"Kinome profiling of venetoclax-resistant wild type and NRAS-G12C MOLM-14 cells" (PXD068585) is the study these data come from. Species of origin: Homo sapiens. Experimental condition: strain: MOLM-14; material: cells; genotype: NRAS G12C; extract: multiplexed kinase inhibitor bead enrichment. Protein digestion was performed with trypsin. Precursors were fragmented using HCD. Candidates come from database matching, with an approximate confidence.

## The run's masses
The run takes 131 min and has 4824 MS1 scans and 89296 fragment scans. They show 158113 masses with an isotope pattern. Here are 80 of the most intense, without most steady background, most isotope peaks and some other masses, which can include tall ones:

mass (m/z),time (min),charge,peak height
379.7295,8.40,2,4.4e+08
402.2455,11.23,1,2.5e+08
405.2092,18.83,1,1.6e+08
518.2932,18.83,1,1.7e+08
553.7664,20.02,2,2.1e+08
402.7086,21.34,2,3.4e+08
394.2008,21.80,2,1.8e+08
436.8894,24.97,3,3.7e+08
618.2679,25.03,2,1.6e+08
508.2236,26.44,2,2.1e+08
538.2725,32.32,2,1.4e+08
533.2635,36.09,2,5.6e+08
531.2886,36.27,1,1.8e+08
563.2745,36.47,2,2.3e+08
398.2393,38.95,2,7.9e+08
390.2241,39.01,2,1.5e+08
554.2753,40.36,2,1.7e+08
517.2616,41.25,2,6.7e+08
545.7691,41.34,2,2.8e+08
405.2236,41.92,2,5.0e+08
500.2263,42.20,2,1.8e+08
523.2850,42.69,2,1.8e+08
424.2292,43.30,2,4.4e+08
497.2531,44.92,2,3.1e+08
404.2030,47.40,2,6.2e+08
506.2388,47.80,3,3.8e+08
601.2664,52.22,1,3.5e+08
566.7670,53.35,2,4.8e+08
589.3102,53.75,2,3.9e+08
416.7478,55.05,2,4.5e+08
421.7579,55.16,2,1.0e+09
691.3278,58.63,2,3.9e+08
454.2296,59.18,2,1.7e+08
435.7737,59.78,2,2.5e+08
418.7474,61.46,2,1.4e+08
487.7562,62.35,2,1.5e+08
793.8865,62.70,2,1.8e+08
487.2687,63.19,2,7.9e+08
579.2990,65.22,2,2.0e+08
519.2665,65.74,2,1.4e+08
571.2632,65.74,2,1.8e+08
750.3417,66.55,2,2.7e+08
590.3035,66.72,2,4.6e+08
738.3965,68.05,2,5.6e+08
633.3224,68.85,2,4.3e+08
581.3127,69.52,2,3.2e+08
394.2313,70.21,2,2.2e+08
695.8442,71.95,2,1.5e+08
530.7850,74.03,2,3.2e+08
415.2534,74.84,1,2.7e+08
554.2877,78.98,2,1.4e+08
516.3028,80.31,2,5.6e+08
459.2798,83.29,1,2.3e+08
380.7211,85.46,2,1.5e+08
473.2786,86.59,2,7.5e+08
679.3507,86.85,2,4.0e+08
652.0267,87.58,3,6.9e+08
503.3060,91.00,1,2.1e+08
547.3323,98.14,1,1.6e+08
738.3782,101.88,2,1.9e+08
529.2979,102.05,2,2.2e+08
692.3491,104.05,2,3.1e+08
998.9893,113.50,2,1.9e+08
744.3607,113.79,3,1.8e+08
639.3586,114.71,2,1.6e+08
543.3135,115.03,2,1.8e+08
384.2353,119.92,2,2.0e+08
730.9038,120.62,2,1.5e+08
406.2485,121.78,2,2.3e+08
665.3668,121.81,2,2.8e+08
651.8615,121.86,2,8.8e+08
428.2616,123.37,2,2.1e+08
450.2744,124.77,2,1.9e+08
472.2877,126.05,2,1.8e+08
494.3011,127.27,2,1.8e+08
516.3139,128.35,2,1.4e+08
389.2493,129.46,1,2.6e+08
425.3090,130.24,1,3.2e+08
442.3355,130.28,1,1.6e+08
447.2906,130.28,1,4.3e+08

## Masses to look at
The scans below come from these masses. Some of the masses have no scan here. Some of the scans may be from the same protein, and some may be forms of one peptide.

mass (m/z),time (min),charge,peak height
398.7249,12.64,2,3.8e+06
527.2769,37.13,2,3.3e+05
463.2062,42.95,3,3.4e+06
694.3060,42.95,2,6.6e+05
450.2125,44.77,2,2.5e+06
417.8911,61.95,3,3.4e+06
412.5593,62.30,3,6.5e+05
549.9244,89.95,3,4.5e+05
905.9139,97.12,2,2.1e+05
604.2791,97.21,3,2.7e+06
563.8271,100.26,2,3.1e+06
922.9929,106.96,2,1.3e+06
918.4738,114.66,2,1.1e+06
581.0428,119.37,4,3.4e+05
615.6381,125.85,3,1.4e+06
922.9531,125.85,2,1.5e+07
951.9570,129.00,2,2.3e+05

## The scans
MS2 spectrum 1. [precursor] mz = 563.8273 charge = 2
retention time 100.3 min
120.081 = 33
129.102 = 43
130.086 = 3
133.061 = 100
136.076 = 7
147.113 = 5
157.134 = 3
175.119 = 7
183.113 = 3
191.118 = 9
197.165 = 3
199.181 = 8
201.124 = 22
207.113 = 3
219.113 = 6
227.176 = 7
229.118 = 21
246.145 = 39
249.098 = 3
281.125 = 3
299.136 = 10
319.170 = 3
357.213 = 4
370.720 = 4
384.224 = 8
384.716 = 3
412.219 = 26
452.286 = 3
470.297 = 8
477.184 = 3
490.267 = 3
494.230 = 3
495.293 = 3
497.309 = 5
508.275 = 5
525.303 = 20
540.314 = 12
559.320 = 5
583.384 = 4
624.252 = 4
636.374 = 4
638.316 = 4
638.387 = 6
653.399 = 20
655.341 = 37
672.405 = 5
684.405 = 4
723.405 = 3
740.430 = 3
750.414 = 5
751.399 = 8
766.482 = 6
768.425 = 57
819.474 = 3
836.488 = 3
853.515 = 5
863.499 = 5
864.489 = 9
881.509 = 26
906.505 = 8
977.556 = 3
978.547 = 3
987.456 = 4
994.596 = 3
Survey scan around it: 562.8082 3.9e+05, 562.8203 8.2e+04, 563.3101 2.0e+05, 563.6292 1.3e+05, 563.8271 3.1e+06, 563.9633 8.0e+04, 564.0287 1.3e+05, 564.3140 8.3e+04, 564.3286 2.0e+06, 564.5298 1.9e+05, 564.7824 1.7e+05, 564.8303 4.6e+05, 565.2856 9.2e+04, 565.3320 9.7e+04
Proposed peptide: DLKPSNLLLN
Posterior probability: 50%
Other contenders: DLKPSNLLIN (confidence 50%)
The I/L forms fit the peaks equally well.
Source protein: Mitogen-activated protein kinase 1 (MAPK1, P28482) (or a close relative)
Peak labels, taking the likeliest candidate:
  133.061 y1
  768.425 b7
  246.145 y2
  655.341 b6
  412.219 internal PSNL
  881.509 b8
  201.124 a2
  229.118 b2
  525.303 internal PSNLL
  299.136 internal PSN
  864.489 b8-NH3
  751.399 b7-NH3
  199.181 internal LL-CO
  227.176 internal LL
  638.387 internal PSNLLL
  750.414 b7-H2O
  863.499 b8-H2O
  853.515 a8
  497.309 y9-H2O++
  357.213 b3
  638.316 b6-NH3
  384.716 b7++
  994.596 b9
  740.430 a7
  319.170 b6-H2O++
  281.125 internal PSN-H2O

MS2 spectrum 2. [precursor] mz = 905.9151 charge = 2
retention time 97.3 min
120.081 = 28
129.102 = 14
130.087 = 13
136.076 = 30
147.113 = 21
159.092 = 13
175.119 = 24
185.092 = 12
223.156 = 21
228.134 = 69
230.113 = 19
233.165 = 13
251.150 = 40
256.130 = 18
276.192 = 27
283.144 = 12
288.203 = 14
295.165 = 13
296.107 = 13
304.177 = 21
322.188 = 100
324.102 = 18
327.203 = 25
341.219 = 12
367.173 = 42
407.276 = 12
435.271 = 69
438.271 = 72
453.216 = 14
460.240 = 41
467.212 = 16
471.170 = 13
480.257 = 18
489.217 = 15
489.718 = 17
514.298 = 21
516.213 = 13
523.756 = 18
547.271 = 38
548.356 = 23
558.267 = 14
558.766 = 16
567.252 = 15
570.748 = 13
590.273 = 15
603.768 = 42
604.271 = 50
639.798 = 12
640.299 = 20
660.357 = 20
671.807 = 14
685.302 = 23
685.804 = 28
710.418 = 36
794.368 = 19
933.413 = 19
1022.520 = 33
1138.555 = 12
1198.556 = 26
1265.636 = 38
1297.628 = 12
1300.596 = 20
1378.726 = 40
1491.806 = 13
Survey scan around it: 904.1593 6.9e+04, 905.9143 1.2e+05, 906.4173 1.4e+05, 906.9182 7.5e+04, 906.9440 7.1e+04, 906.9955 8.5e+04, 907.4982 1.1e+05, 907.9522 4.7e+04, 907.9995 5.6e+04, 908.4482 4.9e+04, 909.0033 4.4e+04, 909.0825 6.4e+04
Proposed peptide: TQHLSNDHIC[Carbamidomethyl]YFLY
Posterior probability: 99%
Other contenders: none
Source protein: Mitogen-activated protein kinase 1 (MAPK1, P28482)
Peak labels:
  604.271 b10++ 13C
  603.768 b10++
  367.173 b3
  136.076 immonium Y
  685.804 b11++ 13C
  120.081 immonium F
  685.302 b11++
  230.113 b2
  933.413 b8
  480.257 b4
  523.756 b9++
  467.212 b8++
  295.165 y2

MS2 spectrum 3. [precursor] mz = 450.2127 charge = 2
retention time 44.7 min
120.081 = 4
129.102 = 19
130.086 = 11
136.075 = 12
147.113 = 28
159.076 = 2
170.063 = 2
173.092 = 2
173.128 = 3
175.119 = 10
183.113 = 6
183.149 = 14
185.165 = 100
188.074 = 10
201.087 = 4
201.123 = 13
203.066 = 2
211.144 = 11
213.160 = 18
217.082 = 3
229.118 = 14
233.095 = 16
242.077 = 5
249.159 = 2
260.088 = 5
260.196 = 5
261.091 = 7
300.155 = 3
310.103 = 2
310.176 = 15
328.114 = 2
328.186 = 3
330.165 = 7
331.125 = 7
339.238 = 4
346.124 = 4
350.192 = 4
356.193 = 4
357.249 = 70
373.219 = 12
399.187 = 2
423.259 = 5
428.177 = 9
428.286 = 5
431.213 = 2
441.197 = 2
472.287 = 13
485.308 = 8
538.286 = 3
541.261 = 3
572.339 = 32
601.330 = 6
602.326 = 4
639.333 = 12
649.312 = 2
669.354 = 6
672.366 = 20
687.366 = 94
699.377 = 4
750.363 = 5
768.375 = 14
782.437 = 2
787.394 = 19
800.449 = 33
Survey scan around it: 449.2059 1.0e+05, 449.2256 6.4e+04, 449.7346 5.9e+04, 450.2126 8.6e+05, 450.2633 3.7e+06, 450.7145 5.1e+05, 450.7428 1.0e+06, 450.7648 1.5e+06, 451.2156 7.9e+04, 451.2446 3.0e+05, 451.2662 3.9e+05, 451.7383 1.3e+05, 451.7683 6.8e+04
Proposed peptide: METDLYK
Posterior probability: 99%
Other contenders: none
Source protein: Mitogen-activated protein kinase 1 (MAPK1, P28482) (or a close relative)
Peak labels:
  147.113 y1
  129.102 y1-H2O
  233.095 a2
  310.176 y2
  768.375 y6
  136.075 immonium Y
  639.333 y5
  130.086 y1-NH3
  261.091 b2
  423.259 y3
  750.363 y6-H2O
  538.286 y4

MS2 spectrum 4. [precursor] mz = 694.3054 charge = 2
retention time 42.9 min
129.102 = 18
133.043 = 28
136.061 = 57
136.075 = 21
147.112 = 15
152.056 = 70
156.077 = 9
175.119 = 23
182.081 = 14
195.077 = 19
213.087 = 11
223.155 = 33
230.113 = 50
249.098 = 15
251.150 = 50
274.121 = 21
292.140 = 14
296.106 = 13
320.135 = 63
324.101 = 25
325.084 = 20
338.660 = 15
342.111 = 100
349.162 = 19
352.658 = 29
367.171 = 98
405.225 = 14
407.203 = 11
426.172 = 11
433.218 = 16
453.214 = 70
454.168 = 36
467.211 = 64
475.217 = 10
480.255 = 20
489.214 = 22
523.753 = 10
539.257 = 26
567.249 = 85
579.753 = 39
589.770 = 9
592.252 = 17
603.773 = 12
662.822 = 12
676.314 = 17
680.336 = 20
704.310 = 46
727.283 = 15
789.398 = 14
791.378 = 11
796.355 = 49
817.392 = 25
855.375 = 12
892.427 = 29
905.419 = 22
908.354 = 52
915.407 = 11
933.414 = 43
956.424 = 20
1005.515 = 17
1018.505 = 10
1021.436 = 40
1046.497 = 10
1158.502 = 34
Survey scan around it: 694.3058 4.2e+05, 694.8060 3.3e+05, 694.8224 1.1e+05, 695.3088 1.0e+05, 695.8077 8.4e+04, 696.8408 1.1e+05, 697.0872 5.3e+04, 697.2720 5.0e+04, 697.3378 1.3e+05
Relative to scan 2, this peptide measures about 423.22 Da lighter. Shared peaks include scan 2's b2, b3, b4, b8, b8++, b9++ and b10++.
Proposed peptide: TQHLSNDHIC[Carbamidomethyl]Y
Posterior probability: 99%
Other contenders: none
Source protein: Mitogen-activated protein kinase 1 (MAPK1, P28482)
Peak labels:
  342.111 y2
  367.171 b3
  467.211 b8++
  908.354 y7
  230.113 b2
  796.355 b7
  933.414 b8
  1021.436 y8
  579.753 y9++
  454.168 internal SNDH
  1158.502 y9
  133.043 immonium C(cam)
  324.101 y2-H2O
  905.419 a8
  136.075 immonium Y
  480.255 b4
  349.162 b3-H2O
  592.252 y4
  182.081 y1
  603.773 b10++
  915.407 b8-H2O
  213.087 b2-NH3
  1018.505 a9
  523.753 b9++
  1046.497 b9

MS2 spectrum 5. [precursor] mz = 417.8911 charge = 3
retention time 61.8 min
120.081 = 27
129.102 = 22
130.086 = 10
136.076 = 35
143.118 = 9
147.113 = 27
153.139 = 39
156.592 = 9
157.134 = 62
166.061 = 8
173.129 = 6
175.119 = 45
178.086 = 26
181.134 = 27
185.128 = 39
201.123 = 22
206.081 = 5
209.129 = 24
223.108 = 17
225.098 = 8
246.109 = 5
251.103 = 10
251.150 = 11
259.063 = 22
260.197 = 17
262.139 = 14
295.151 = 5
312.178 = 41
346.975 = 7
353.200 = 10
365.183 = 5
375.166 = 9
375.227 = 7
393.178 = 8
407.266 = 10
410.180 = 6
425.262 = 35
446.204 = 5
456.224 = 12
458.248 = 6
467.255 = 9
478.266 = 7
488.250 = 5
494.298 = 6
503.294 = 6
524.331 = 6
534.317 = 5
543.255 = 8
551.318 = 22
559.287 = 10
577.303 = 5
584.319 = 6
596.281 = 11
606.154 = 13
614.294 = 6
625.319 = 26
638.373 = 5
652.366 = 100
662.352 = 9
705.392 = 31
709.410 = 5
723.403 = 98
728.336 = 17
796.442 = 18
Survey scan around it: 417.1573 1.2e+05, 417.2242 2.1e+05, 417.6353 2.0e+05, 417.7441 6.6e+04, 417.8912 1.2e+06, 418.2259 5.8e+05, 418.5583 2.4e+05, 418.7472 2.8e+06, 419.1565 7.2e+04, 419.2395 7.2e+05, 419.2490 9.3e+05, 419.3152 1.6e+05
Proposed peptide: [Acetyl]-YIHSANVLHR
Posterior probability: 85%
Other contenders: another sequence or form (confidence 15%)
Source protein: Mitogen-activated protein kinase 1 (MAPK1, P28482) (or a close relative)
Peak labels:
  175.119 y1
  312.178 y2
  136.076 immonium Y
  425.262 y3
  178.086 a1
  796.442 y7
  728.336 b6
  456.224 b3
  596.281 b5-H2O
  467.255 y8++
  156.592 y2++
  543.255 b4
  458.248 y8-H2O++
  614.294 b5
  410.180 internal HSAN
  524.331 y4
  295.151 y2-NH3
  206.081 b1
  638.373 y5
  709.410 y6

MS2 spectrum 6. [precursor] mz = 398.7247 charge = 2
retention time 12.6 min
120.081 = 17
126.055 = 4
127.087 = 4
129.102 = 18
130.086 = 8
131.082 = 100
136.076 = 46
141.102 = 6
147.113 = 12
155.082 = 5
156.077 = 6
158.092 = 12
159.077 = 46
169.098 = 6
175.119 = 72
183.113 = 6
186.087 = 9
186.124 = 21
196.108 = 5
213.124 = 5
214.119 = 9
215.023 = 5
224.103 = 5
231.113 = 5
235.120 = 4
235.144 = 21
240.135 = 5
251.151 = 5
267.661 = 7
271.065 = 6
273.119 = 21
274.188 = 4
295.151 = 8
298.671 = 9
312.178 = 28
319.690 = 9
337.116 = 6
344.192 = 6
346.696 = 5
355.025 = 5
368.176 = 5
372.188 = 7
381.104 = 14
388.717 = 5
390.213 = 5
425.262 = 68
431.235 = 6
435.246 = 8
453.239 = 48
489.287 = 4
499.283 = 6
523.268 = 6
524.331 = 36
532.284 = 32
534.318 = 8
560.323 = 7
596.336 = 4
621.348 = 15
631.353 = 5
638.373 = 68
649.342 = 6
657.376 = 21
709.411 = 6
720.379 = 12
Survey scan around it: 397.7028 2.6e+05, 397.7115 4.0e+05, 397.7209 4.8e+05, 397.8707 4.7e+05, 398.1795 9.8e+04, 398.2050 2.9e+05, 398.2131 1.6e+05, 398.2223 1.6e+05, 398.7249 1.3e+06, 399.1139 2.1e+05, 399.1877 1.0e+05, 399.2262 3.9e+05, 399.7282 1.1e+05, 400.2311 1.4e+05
Against scan 5, this peptide measures about 455.22 Da lighter. The peaks in common include that scan's y1, y2, y3, y4, y5 and y6. Moved by the same mass: that scan's b5 to 159.077 (b2 here), b6 to 273.119 (b3 here).
Proposed peptide: SANVLHR
Posterior probability: 99%
Other contenders: none
Source protein: Mitogen-activated protein kinase 1 (MAPK1, P28482) (or a close relative)
Peak labels:
  131.082 a2
  175.119 y1
  425.262 y3
  638.373 y5
  159.077 b2
  524.331 y4
  312.178 y2
  273.119 b3
  186.124 internal NV-CO
  621.348 y5-NH3
  158.092 y1-NH3
  186.087 internal AN
  319.690 y5++
  214.119 internal NV
  295.151 y2-NH3
  372.188 b4
  709.411 y6
  344.192 a4
  390.213 precursor-NH3++
  346.696 y6-NH3++
  251.151 internal LH

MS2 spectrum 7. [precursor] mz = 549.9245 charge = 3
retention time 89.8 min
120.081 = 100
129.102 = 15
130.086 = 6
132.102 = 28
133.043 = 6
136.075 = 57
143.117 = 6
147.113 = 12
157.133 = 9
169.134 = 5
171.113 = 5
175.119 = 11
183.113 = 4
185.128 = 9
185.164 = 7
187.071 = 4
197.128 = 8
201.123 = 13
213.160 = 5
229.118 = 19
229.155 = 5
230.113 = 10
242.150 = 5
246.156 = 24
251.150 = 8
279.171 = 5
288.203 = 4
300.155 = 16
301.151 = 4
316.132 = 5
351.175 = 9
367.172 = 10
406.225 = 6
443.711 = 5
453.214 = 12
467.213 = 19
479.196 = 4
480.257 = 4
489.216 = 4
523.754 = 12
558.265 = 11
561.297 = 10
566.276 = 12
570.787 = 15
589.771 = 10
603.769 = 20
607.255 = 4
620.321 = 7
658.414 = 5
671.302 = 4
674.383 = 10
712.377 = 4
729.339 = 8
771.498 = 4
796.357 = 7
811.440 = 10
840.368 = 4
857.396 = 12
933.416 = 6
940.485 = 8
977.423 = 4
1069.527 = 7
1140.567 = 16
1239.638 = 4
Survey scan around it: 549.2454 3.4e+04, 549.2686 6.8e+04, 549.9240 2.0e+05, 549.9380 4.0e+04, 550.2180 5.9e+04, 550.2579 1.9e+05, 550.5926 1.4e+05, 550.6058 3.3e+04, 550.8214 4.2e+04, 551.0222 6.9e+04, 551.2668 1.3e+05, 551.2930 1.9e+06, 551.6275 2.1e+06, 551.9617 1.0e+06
Relative to scan 2, the neutral mass is about 163.06 Da lighter. Recurring here: that scan's b2, b3, b4, b8, b8++, b9++ and b10++. Moved by the same mass: that scan's y2 to 132.102 (y1 here).
Proposed peptide: TQHLSNDHIC[Carbamidomethyl]YFL
Posterior probability: 99%
Other contenders: none
Source protein: Mitogen-activated protein kinase 1 (MAPK1, P28482)
Peak labels:
  120.081 immonium F
  136.075 immonium Y
  132.102 y1
  603.769 b10++
  467.213 b8++
  523.754 b9++
  367.172 b3
  230.113 b2
  796.357 b7
  933.416 b8
  133.043 immonium C(cam)
  279.171 y2
  480.257 b4

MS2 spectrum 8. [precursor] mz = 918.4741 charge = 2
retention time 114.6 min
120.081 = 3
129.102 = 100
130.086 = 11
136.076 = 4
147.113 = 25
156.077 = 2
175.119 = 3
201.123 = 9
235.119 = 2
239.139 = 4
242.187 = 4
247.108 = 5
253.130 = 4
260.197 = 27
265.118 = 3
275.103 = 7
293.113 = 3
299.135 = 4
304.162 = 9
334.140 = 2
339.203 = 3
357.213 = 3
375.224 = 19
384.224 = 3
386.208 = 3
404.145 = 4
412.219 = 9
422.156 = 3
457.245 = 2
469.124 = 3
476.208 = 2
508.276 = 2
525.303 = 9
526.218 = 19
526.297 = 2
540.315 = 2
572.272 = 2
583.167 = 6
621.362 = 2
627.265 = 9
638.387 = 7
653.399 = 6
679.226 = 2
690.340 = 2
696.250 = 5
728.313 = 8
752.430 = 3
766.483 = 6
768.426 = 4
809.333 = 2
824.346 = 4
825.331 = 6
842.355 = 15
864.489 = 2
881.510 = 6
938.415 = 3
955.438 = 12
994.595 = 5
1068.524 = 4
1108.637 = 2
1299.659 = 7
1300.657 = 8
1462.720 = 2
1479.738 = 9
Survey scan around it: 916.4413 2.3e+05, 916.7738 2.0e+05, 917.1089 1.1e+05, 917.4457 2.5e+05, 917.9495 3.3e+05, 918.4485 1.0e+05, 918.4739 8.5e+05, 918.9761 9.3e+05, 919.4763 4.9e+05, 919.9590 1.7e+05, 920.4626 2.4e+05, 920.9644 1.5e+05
Proposed peptide: DLKPSNLLLNTTC[Trioxidation]DLK
Posterior probability: 45%
Other contenders: DLKPSNLLINTTC[Trioxidation]DLK (confidence 45%)
The I/L forms fit the peaks equally well.
Source protein: Mitogen-activated protein kinase 1 (MAPK1, P28482) (or a close relative)
Peak labels, taking the likeliest candidate:
  129.102 y1-H2O
  260.197 y2
  147.113 y1
  526.218 y4
  375.224 y3
  842.355 y7
  955.438 y8
  130.086 y1-NH3
  412.219 internal PSNL
  525.303 internal PSNLL
  627.265 y5
  201.123 a2
  1479.738 y13
  728.313 y6
  638.387 internal PSNLLL
  881.510 b8
  825.331 y7-NH3
  994.595 b9
  242.187 y2-H2O
  768.426 b7
  1068.524 y9
  299.135 internal PSN
  824.346 y7-H2O
  357.213 b3
  938.415 y8-NH3
  469.124 internal TTC[Trioxidation]D
  339.203 b3-H2O
  1108.637 b10
  864.489 b8-NH3
  1462.720 y13-NH3

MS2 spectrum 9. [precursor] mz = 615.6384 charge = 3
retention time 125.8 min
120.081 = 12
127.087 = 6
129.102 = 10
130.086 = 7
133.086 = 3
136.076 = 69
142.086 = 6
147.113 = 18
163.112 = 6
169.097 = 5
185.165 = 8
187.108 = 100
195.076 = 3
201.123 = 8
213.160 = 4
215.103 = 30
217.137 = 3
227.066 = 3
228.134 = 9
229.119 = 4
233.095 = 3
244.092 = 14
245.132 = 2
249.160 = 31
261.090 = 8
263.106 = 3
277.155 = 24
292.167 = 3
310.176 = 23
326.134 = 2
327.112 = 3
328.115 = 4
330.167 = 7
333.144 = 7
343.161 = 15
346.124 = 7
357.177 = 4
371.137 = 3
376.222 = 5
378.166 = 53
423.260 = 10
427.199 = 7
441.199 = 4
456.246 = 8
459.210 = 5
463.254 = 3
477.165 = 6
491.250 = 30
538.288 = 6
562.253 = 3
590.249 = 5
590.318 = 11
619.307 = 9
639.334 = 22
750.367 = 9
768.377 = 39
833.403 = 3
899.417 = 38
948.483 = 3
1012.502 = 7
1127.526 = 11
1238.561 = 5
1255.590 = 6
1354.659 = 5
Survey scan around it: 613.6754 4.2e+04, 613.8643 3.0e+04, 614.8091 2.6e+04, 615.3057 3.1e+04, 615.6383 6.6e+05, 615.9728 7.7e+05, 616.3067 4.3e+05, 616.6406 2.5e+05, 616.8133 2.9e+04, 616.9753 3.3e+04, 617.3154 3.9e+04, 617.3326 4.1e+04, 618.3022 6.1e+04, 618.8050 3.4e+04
Against scan 3, this peptide measures about 945.48 Da heavier. Recurring here: that scan's y1, y2, y3, y4, y5 and y6.
Proposed peptide: DVYIVQDLMETDLYK
Posterior probability: 99%
Other contenders: none
Source protein: Mitogen-activated protein kinase 1 (MAPK1, P28482) (or a close relative)
Peak labels:
  187.108 a2
  136.076 immonium Y
  378.166 b3
  768.377 y6
  899.417 y7
  249.160 internal YI-CO
  215.103 b2
  491.250 b4
  277.155 internal YI
  310.176 y2
  639.334 y5
  147.113 y1
  343.161 internal VQD
  244.092 internal QD
  590.318 b5
  1127.526 y9
  423.260 y3
  129.102 y1-H2O
  750.367 y6-H2O
  228.134 internal VQ
  261.090 internal ME
  185.165 internal IV-CO
  201.123 internal DL-CO
  456.246 internal IVQD
  330.167 internal TDL
  346.124 internal ETD
  130.086 y1-NH3
  1012.502 y8
  477.165 internal METD
  538.288 y4
  1255.590 y10
  1238.561 y10-NH3
  1354.659 y11
  376.222 internal VYI
  459.210 internal ETDL
  357.177 internal QDL
  229.119 internal DL
  213.160 internal IV
  328.115 internal ETD-H2O
  833.403 b7
  463.254 a4
  217.137 internal LM-CO
  233.095 internal ME-CO
  292.167 y2-H2O
  245.132 internal LM

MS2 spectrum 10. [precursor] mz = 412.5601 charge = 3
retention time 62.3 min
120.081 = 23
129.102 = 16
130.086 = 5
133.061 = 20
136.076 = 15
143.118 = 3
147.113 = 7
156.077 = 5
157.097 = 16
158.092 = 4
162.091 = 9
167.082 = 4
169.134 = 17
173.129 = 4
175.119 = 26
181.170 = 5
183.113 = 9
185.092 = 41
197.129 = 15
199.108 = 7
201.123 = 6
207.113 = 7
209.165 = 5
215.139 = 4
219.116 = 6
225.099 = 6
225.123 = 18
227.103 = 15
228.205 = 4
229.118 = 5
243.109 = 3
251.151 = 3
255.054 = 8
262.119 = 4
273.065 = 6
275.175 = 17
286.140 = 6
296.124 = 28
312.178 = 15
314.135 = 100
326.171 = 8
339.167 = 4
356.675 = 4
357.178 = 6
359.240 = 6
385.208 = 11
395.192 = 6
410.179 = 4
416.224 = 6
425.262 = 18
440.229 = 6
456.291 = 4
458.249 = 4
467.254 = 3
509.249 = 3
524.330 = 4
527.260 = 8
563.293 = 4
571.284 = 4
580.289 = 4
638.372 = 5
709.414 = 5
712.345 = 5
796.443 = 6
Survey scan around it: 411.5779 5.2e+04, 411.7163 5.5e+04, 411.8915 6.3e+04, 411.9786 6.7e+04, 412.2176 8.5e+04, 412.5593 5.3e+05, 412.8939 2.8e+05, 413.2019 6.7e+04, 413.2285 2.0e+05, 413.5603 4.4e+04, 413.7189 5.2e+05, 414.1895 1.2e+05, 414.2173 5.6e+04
Against scan 5, this peptide measures about 15.99 Da lighter. Shared peaks include that scan's y1, y2, y3, y4, y5, y6, y7 and y8++. Shifted by that mass: that scan's b3 to 440.229, b4 to 527.260, b6 to 712.345.
Proposed peptide: [Delta:H(2)C(2)]-YIHSANVLHR
Posterior probability: 85%
Other contenders: another sequence or form (confidence 15%)
Source protein: Mitogen-activated protein kinase 1 (MAPK1, P28482) (or a close relative)
Peak labels:
  175.119 y1
  425.262 y3
  275.175 a2
  312.178 y2
  136.076 immonium Y
  162.091 a1
  527.260 b4
  440.229 b3
  796.443 y7
  638.372 y5
  712.345 b6
  709.414 y6
  158.092 y1-NH3
  458.249 y8-H2O++
  580.289 b5-H2O
  524.330 y4
  410.179 internal HSAN
  356.675 b6++
  467.254 y8++
  509.249 b4-H2O

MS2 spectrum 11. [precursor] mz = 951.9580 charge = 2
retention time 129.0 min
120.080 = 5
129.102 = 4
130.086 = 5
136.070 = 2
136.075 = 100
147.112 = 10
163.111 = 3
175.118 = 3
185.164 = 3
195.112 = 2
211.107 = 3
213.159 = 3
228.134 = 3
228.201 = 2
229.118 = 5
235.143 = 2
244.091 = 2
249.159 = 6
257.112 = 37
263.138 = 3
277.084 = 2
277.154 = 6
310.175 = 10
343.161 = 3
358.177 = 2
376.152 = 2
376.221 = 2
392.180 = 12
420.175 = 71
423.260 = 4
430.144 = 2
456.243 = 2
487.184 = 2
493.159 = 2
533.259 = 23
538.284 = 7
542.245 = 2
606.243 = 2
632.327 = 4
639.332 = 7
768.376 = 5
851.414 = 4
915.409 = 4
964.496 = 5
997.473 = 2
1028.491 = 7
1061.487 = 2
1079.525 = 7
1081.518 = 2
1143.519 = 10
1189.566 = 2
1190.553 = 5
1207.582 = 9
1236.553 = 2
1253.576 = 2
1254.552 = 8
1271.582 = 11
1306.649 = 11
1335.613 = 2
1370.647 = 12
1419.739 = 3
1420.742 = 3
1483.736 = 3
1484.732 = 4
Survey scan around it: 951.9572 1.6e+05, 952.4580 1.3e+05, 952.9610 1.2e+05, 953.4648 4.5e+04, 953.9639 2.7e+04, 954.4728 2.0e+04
Compared with scan 9, this peptide measures about 58.01 Da heavier. Recurring here: scan 9's y1, y2, y3, y4, y5 and y6.
Proposed peptide: [Acetyl]-DVYIVQDLM[Oxidation]ETDLYK
Posterior probability: 85%
Other contenders: another sequence or form (confidence 15%)
Source protein: Mitogen-activated protein kinase 1 (MAPK1, P28482) (or a close relative)
Peak labels:
  136.075 immonium Y
  420.175 b3
  257.112 b2
  533.259 b4
  1370.647 y11
  392.180 a3
  1271.582 y10
  1306.649 y11-CH4SO
  310.175 y2
  147.112 y1
  1143.519 y9
  1207.582 y10-CH4SO
  1254.552 y10-NH3
  538.284 y4
  1079.525 y9-CH4SO
  1028.491 y8
  639.332 y5
  249.159 internal YI-CO
  277.154 internal YI
  130.086 y1-NH3
  768.376 y6
  229.118 a2
  964.496 y8-CH4SO
  632.327 b5
  851.414 y7-CH4SO
  423.260 y3
  129.102 y1-H2O
  915.409 y7
  1484.732 y12 13C
  228.134 internal VQ
  1420.742 y12-CH4SO 13C
  185.164 internal IV-CO
  343.161 internal VQD
  263.138 internal VY
  1483.736 y12
  213.159 internal IV
  1419.739 y12-CH4SO
  493.159 internal M[Oxidation]ETD
  235.143 internal VY-CO
  456.243 internal IVQD
  1253.576 y10-H2O
  277.084 internal M[Oxidation]E
  376.221 internal VYI
  376.152 internal DLM[Oxidation]
  244.091 internal QD

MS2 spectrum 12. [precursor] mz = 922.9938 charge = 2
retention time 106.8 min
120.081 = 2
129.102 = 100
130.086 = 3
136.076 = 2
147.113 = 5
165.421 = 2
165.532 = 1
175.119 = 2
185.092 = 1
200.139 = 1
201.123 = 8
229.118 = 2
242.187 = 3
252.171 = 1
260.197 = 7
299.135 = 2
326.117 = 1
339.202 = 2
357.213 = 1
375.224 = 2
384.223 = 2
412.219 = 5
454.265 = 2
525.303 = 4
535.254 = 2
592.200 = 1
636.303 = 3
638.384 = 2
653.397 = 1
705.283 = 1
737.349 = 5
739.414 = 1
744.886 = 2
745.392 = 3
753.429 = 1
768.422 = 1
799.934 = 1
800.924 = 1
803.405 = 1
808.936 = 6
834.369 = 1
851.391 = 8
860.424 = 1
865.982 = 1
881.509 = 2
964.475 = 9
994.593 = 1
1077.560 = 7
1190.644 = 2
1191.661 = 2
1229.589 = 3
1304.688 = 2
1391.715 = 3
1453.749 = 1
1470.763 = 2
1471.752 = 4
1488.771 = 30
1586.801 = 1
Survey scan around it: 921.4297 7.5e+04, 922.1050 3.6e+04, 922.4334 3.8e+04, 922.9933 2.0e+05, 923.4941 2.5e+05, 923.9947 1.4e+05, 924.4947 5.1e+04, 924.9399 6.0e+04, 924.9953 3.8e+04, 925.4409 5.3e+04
Proposed peptide: DLKPSNLLLNTTC[Carbamidomethyl]DLK
Posterior probability: 50%
Other contenders: DLKPSNLLINTTC[Carbamidomethyl]DLK (confidence 50%)
The I/L forms fit the peaks equally well.
Source protein: Mitogen-activated protein kinase 1 (MAPK1, P28482) (or a close relative)
Peak labels, taking the likeliest candidate:
  129.102 y1-H2O
  1488.771 y13
  964.475 y8
  201.123 a2
  851.391 y7
  260.197 y2
  1077.560 y9
  808.936 y14++
  147.113 y1
  412.219 internal PSNL
  737.349 y6
  525.303 internal PSNLL
  1471.752 y13-NH3
  636.303 y5
  745.392 y13++ 13C
  130.086 y1-NH3
  1391.715 y12
  242.187 y2-H2O
  299.135 internal PSN
  1191.661 b11-H2O
  638.384 internal PSNLLL
  535.254 y4
  744.886 y13++
  1470.763 b13
  1304.688 y11
  1190.644 y10
  454.265 b4
  339.202 b3-H2O
  375.224 y3
  881.509 b8
  229.118 b2
  768.422 b7
  357.213 b3
  834.369 y7-NH3
  799.934 y14-H2O++
  185.092 internal PS
  994.593 b9

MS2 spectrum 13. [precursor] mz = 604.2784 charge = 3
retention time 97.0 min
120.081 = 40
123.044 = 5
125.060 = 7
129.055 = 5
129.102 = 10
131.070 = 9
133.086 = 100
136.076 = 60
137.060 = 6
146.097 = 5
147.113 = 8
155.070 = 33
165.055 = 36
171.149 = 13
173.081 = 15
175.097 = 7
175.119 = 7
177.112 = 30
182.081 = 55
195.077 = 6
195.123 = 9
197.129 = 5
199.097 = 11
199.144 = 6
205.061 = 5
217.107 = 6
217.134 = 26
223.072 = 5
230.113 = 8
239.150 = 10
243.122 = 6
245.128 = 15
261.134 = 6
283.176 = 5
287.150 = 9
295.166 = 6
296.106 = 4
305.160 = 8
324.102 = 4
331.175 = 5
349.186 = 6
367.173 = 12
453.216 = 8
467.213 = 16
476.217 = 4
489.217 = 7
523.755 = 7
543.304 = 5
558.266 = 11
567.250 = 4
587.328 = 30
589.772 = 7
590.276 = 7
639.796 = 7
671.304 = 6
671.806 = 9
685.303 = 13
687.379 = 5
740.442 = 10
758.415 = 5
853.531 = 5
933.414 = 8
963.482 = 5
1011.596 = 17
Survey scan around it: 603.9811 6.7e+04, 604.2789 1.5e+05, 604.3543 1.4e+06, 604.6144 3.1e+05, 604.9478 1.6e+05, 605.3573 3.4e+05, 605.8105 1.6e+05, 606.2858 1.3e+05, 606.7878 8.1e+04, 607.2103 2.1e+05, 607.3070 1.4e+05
The same neutral mass as scan 2, in a different charge state and at about the same time. Recurring here: that scan's b2, b3, b8, b8++, b9++, b11++ and y2.
Proposed peptide: TQHLSNDHIC[Carbamidomethyl]YFLY
Posterior probability: 99%
Other contenders: none
Source protein: Mitogen-activated protein kinase 1 (MAPK1, P28482)
Peak labels:
  136.076 immonium Y
  182.081 y1
  120.081 immonium F
  467.213 b8++
  685.303 b11++
  367.173 b3
  230.113 b2
  933.414 b8
  523.755 b9++
  295.166 y2

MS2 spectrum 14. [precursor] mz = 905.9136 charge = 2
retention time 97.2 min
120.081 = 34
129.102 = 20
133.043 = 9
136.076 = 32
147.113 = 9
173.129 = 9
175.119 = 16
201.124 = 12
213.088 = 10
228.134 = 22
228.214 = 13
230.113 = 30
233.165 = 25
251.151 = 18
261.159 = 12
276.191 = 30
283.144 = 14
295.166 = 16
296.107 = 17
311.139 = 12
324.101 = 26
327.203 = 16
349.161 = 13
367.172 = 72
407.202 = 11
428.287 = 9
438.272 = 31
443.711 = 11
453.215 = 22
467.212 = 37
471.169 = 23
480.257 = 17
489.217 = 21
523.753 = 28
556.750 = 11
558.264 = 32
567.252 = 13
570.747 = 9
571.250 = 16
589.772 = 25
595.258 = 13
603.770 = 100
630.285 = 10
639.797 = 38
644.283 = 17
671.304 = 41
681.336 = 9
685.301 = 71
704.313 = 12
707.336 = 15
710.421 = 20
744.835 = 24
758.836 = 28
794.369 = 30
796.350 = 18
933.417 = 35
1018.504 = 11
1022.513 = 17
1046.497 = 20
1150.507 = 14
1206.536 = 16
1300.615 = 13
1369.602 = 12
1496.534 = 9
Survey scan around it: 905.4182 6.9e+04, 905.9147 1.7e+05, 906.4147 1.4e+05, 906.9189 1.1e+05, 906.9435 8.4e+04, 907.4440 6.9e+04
The same neutral mass as scan 13, in a different charge state and at about the same time. Recurring here: scan 13's b2, b3, b8, b8++, b9++, b11++ and y2.
Proposed peptide: TQHLSNDHIC[Carbamidomethyl]YFLY
Posterior probability: 99%
Other contenders: none
Source protein: Mitogen-activated protein kinase 1 (MAPK1, P28482)
Peak labels:
  603.770 b10++
  367.172 b3
  685.301 b11++
  467.212 b8++
  933.417 b8
  120.081 immonium F
  136.076 immonium Y
  230.113 b2
  523.753 b9++
  758.836 b12++
  324.101 internal C[Carbamidomethyl]Y
  233.165 internal FL-CO
  471.169 internal C[Carbamidomethyl]YF
  1046.497 b9
  251.151 internal HL
  480.257 b4
  296.107 internal C[Carbamidomethyl]Y-CO
  295.166 y2
  1206.536 b10
  283.144 internal YF-CO
  349.161 b3-H2O
  595.258 b10-NH3++
  261.159 internal FL
  1369.602 b11
  311.139 internal YF
  201.124 internal LS
  556.750 y8-H2O++
  1018.504 a9
  213.088 b2-NH3
  133.043 immonium C(cam)
  681.336 b6
  173.129 internal LS-CO

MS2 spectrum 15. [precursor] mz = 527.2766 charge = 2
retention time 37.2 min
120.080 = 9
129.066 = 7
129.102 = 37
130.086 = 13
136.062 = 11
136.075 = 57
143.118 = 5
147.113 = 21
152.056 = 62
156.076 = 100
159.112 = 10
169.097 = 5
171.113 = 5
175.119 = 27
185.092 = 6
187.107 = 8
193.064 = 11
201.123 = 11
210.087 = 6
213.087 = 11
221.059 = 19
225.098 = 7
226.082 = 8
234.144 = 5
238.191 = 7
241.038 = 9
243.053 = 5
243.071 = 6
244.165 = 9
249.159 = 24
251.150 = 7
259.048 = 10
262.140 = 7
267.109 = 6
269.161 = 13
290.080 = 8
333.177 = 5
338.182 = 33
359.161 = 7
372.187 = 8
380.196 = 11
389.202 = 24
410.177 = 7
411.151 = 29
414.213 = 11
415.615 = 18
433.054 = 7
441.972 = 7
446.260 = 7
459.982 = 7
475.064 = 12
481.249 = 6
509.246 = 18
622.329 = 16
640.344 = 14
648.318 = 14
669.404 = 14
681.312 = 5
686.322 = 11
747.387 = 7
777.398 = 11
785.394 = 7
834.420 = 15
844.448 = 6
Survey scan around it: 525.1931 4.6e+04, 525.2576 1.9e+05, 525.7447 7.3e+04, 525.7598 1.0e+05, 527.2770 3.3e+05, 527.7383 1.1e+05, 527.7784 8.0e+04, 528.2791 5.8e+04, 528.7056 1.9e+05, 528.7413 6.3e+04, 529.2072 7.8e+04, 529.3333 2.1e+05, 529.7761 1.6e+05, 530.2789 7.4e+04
Proposed peptide: YIHSANVLH
Posterior probability: 98%
Other contenders: none
Source protein: Mitogen-activated protein kinase 1 (MAPK1, P28482) (or a close relative)
Peak labels:
  156.076 y1
  136.075 immonium Y
  338.182 internal IHS
  389.202 y7++
  249.159 a2
  622.329 y6-H2O
  640.344 y6
  269.161 y2
  686.322 b6
  414.213 b3
  380.196 y7-H2O++
  777.398 y7
  372.187 internal SANV
  785.394 b7
  410.177 internal HSAN
  251.150 y2-H2O

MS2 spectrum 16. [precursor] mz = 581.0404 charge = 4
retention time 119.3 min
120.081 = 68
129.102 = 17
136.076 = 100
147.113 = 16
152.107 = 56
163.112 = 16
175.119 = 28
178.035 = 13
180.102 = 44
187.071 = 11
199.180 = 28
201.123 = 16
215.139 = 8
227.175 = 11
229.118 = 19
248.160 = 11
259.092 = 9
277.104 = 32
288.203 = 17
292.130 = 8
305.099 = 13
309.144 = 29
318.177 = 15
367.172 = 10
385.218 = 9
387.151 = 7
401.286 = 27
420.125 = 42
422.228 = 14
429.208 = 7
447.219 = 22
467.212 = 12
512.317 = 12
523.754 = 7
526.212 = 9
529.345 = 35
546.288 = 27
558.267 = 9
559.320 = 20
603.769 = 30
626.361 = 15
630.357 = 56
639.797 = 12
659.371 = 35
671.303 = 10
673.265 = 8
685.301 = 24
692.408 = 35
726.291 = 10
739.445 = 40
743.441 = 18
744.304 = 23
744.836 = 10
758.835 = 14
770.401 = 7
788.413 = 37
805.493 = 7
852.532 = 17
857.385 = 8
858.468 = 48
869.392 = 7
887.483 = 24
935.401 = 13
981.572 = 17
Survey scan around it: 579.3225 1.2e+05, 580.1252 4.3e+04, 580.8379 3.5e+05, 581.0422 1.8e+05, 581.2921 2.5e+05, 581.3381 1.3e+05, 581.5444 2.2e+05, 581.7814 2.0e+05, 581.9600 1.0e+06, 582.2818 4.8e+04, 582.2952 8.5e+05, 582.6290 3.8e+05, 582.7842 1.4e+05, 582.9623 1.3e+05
Compared with scan 2, this peptide measures about 510.32 Da heavier. Recurring here: scan 2's b3, b8++, b9++, b10++ and b11++. Shifted by that mass: scan 2's y2 to 805.493 (y6 here).
Proposed peptide: TQHLSNDHIC[Carbamidomethyl]YFLYQILR
Posterior probability: 99%
Other contenders: none
Source protein: Mitogen-activated protein kinase 1 (MAPK1, P28482)
Peak labels:
  136.076 immonium Y
  120.081 immonium F
  529.345 y4
  692.408 y5
  603.769 b10++
  175.119 y1
  401.286 y3
  685.301 b11++
  288.203 y2
  758.835 b12++
  512.317 y4-NH3
  467.212 b8++
  367.172 b3
  523.754 b9++
  805.493 y6
Likely interfering peptide: EEVGEEAIVELVENGK [z=3] - y1 147.113, b2 259.092, y3 318.177, y4 447.219, y5 546.288, y6 659.371, b6 673.265, b7 744.304, y7 788.413, b8 857.385, y8 887.483

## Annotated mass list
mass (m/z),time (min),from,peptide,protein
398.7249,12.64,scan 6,SANVLHR,MAPK1 (or a close relative)
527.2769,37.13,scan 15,YIHSANVLH,MAPK1 (or a close relative)
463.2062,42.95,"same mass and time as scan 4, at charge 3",TQHLSNDHIC[Carbamidomethyl]Y,MAPK1
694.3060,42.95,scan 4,TQHLSNDHIC[Carbamidomethyl]Y,MAPK1
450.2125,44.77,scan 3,METDLYK,MAPK1 (or a close relative)
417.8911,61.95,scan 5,[Acetyl]-YIHSANVLHR,MAPK1 (or a close relative)
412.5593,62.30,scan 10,[Delta:H(2)C(2)]-YIHSANVLHR,MAPK1 (or a close relative)
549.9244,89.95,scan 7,TQHLSNDHIC[Carbamidomethyl]YFL,MAPK1
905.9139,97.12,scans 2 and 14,TQHLSNDHIC[Carbamidomethyl]YFLY,MAPK1
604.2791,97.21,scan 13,TQHLSNDHIC[Carbamidomethyl]YFLY,MAPK1
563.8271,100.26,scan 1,DLKPSNLLLN (I or L uncertain),MAPK1 (or a close relative)
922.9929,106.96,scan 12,DLKPSNLLLNTTC[Carbamidomethyl]DLK (I or L uncertain),MAPK1 (or a close relative)
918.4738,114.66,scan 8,DLKPSNLLLNTTC[Trioxidation]DLK (I or L uncertain),MAPK1 (or a close relative)
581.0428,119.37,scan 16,TQHLSNDHIC[Carbamidomethyl]YFLYQILR,MAPK1
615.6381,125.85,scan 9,DVYIVQDLMETDLYK,MAPK1 (or a close relative)
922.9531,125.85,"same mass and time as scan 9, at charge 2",DVYIVQDLMETDLYK,MAPK1 (or a close relative)
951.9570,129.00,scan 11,[Acetyl]-DVYIVQDLM[Oxidation]ETDLYK,MAPK1 (or a close relative)

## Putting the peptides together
- Scans 1, 2, 3, 4, 5, 6, 7, 8, 9, 10, 11, 12, 13, 14, 15 and 16: 11 peptides of Mitogen-activated protein kinase 1 (MAPK1, P28482). These scans cover residues 100-114, 118-135 and 139-164 of its 360 residues. 7 of the peptides could also come from a close relative.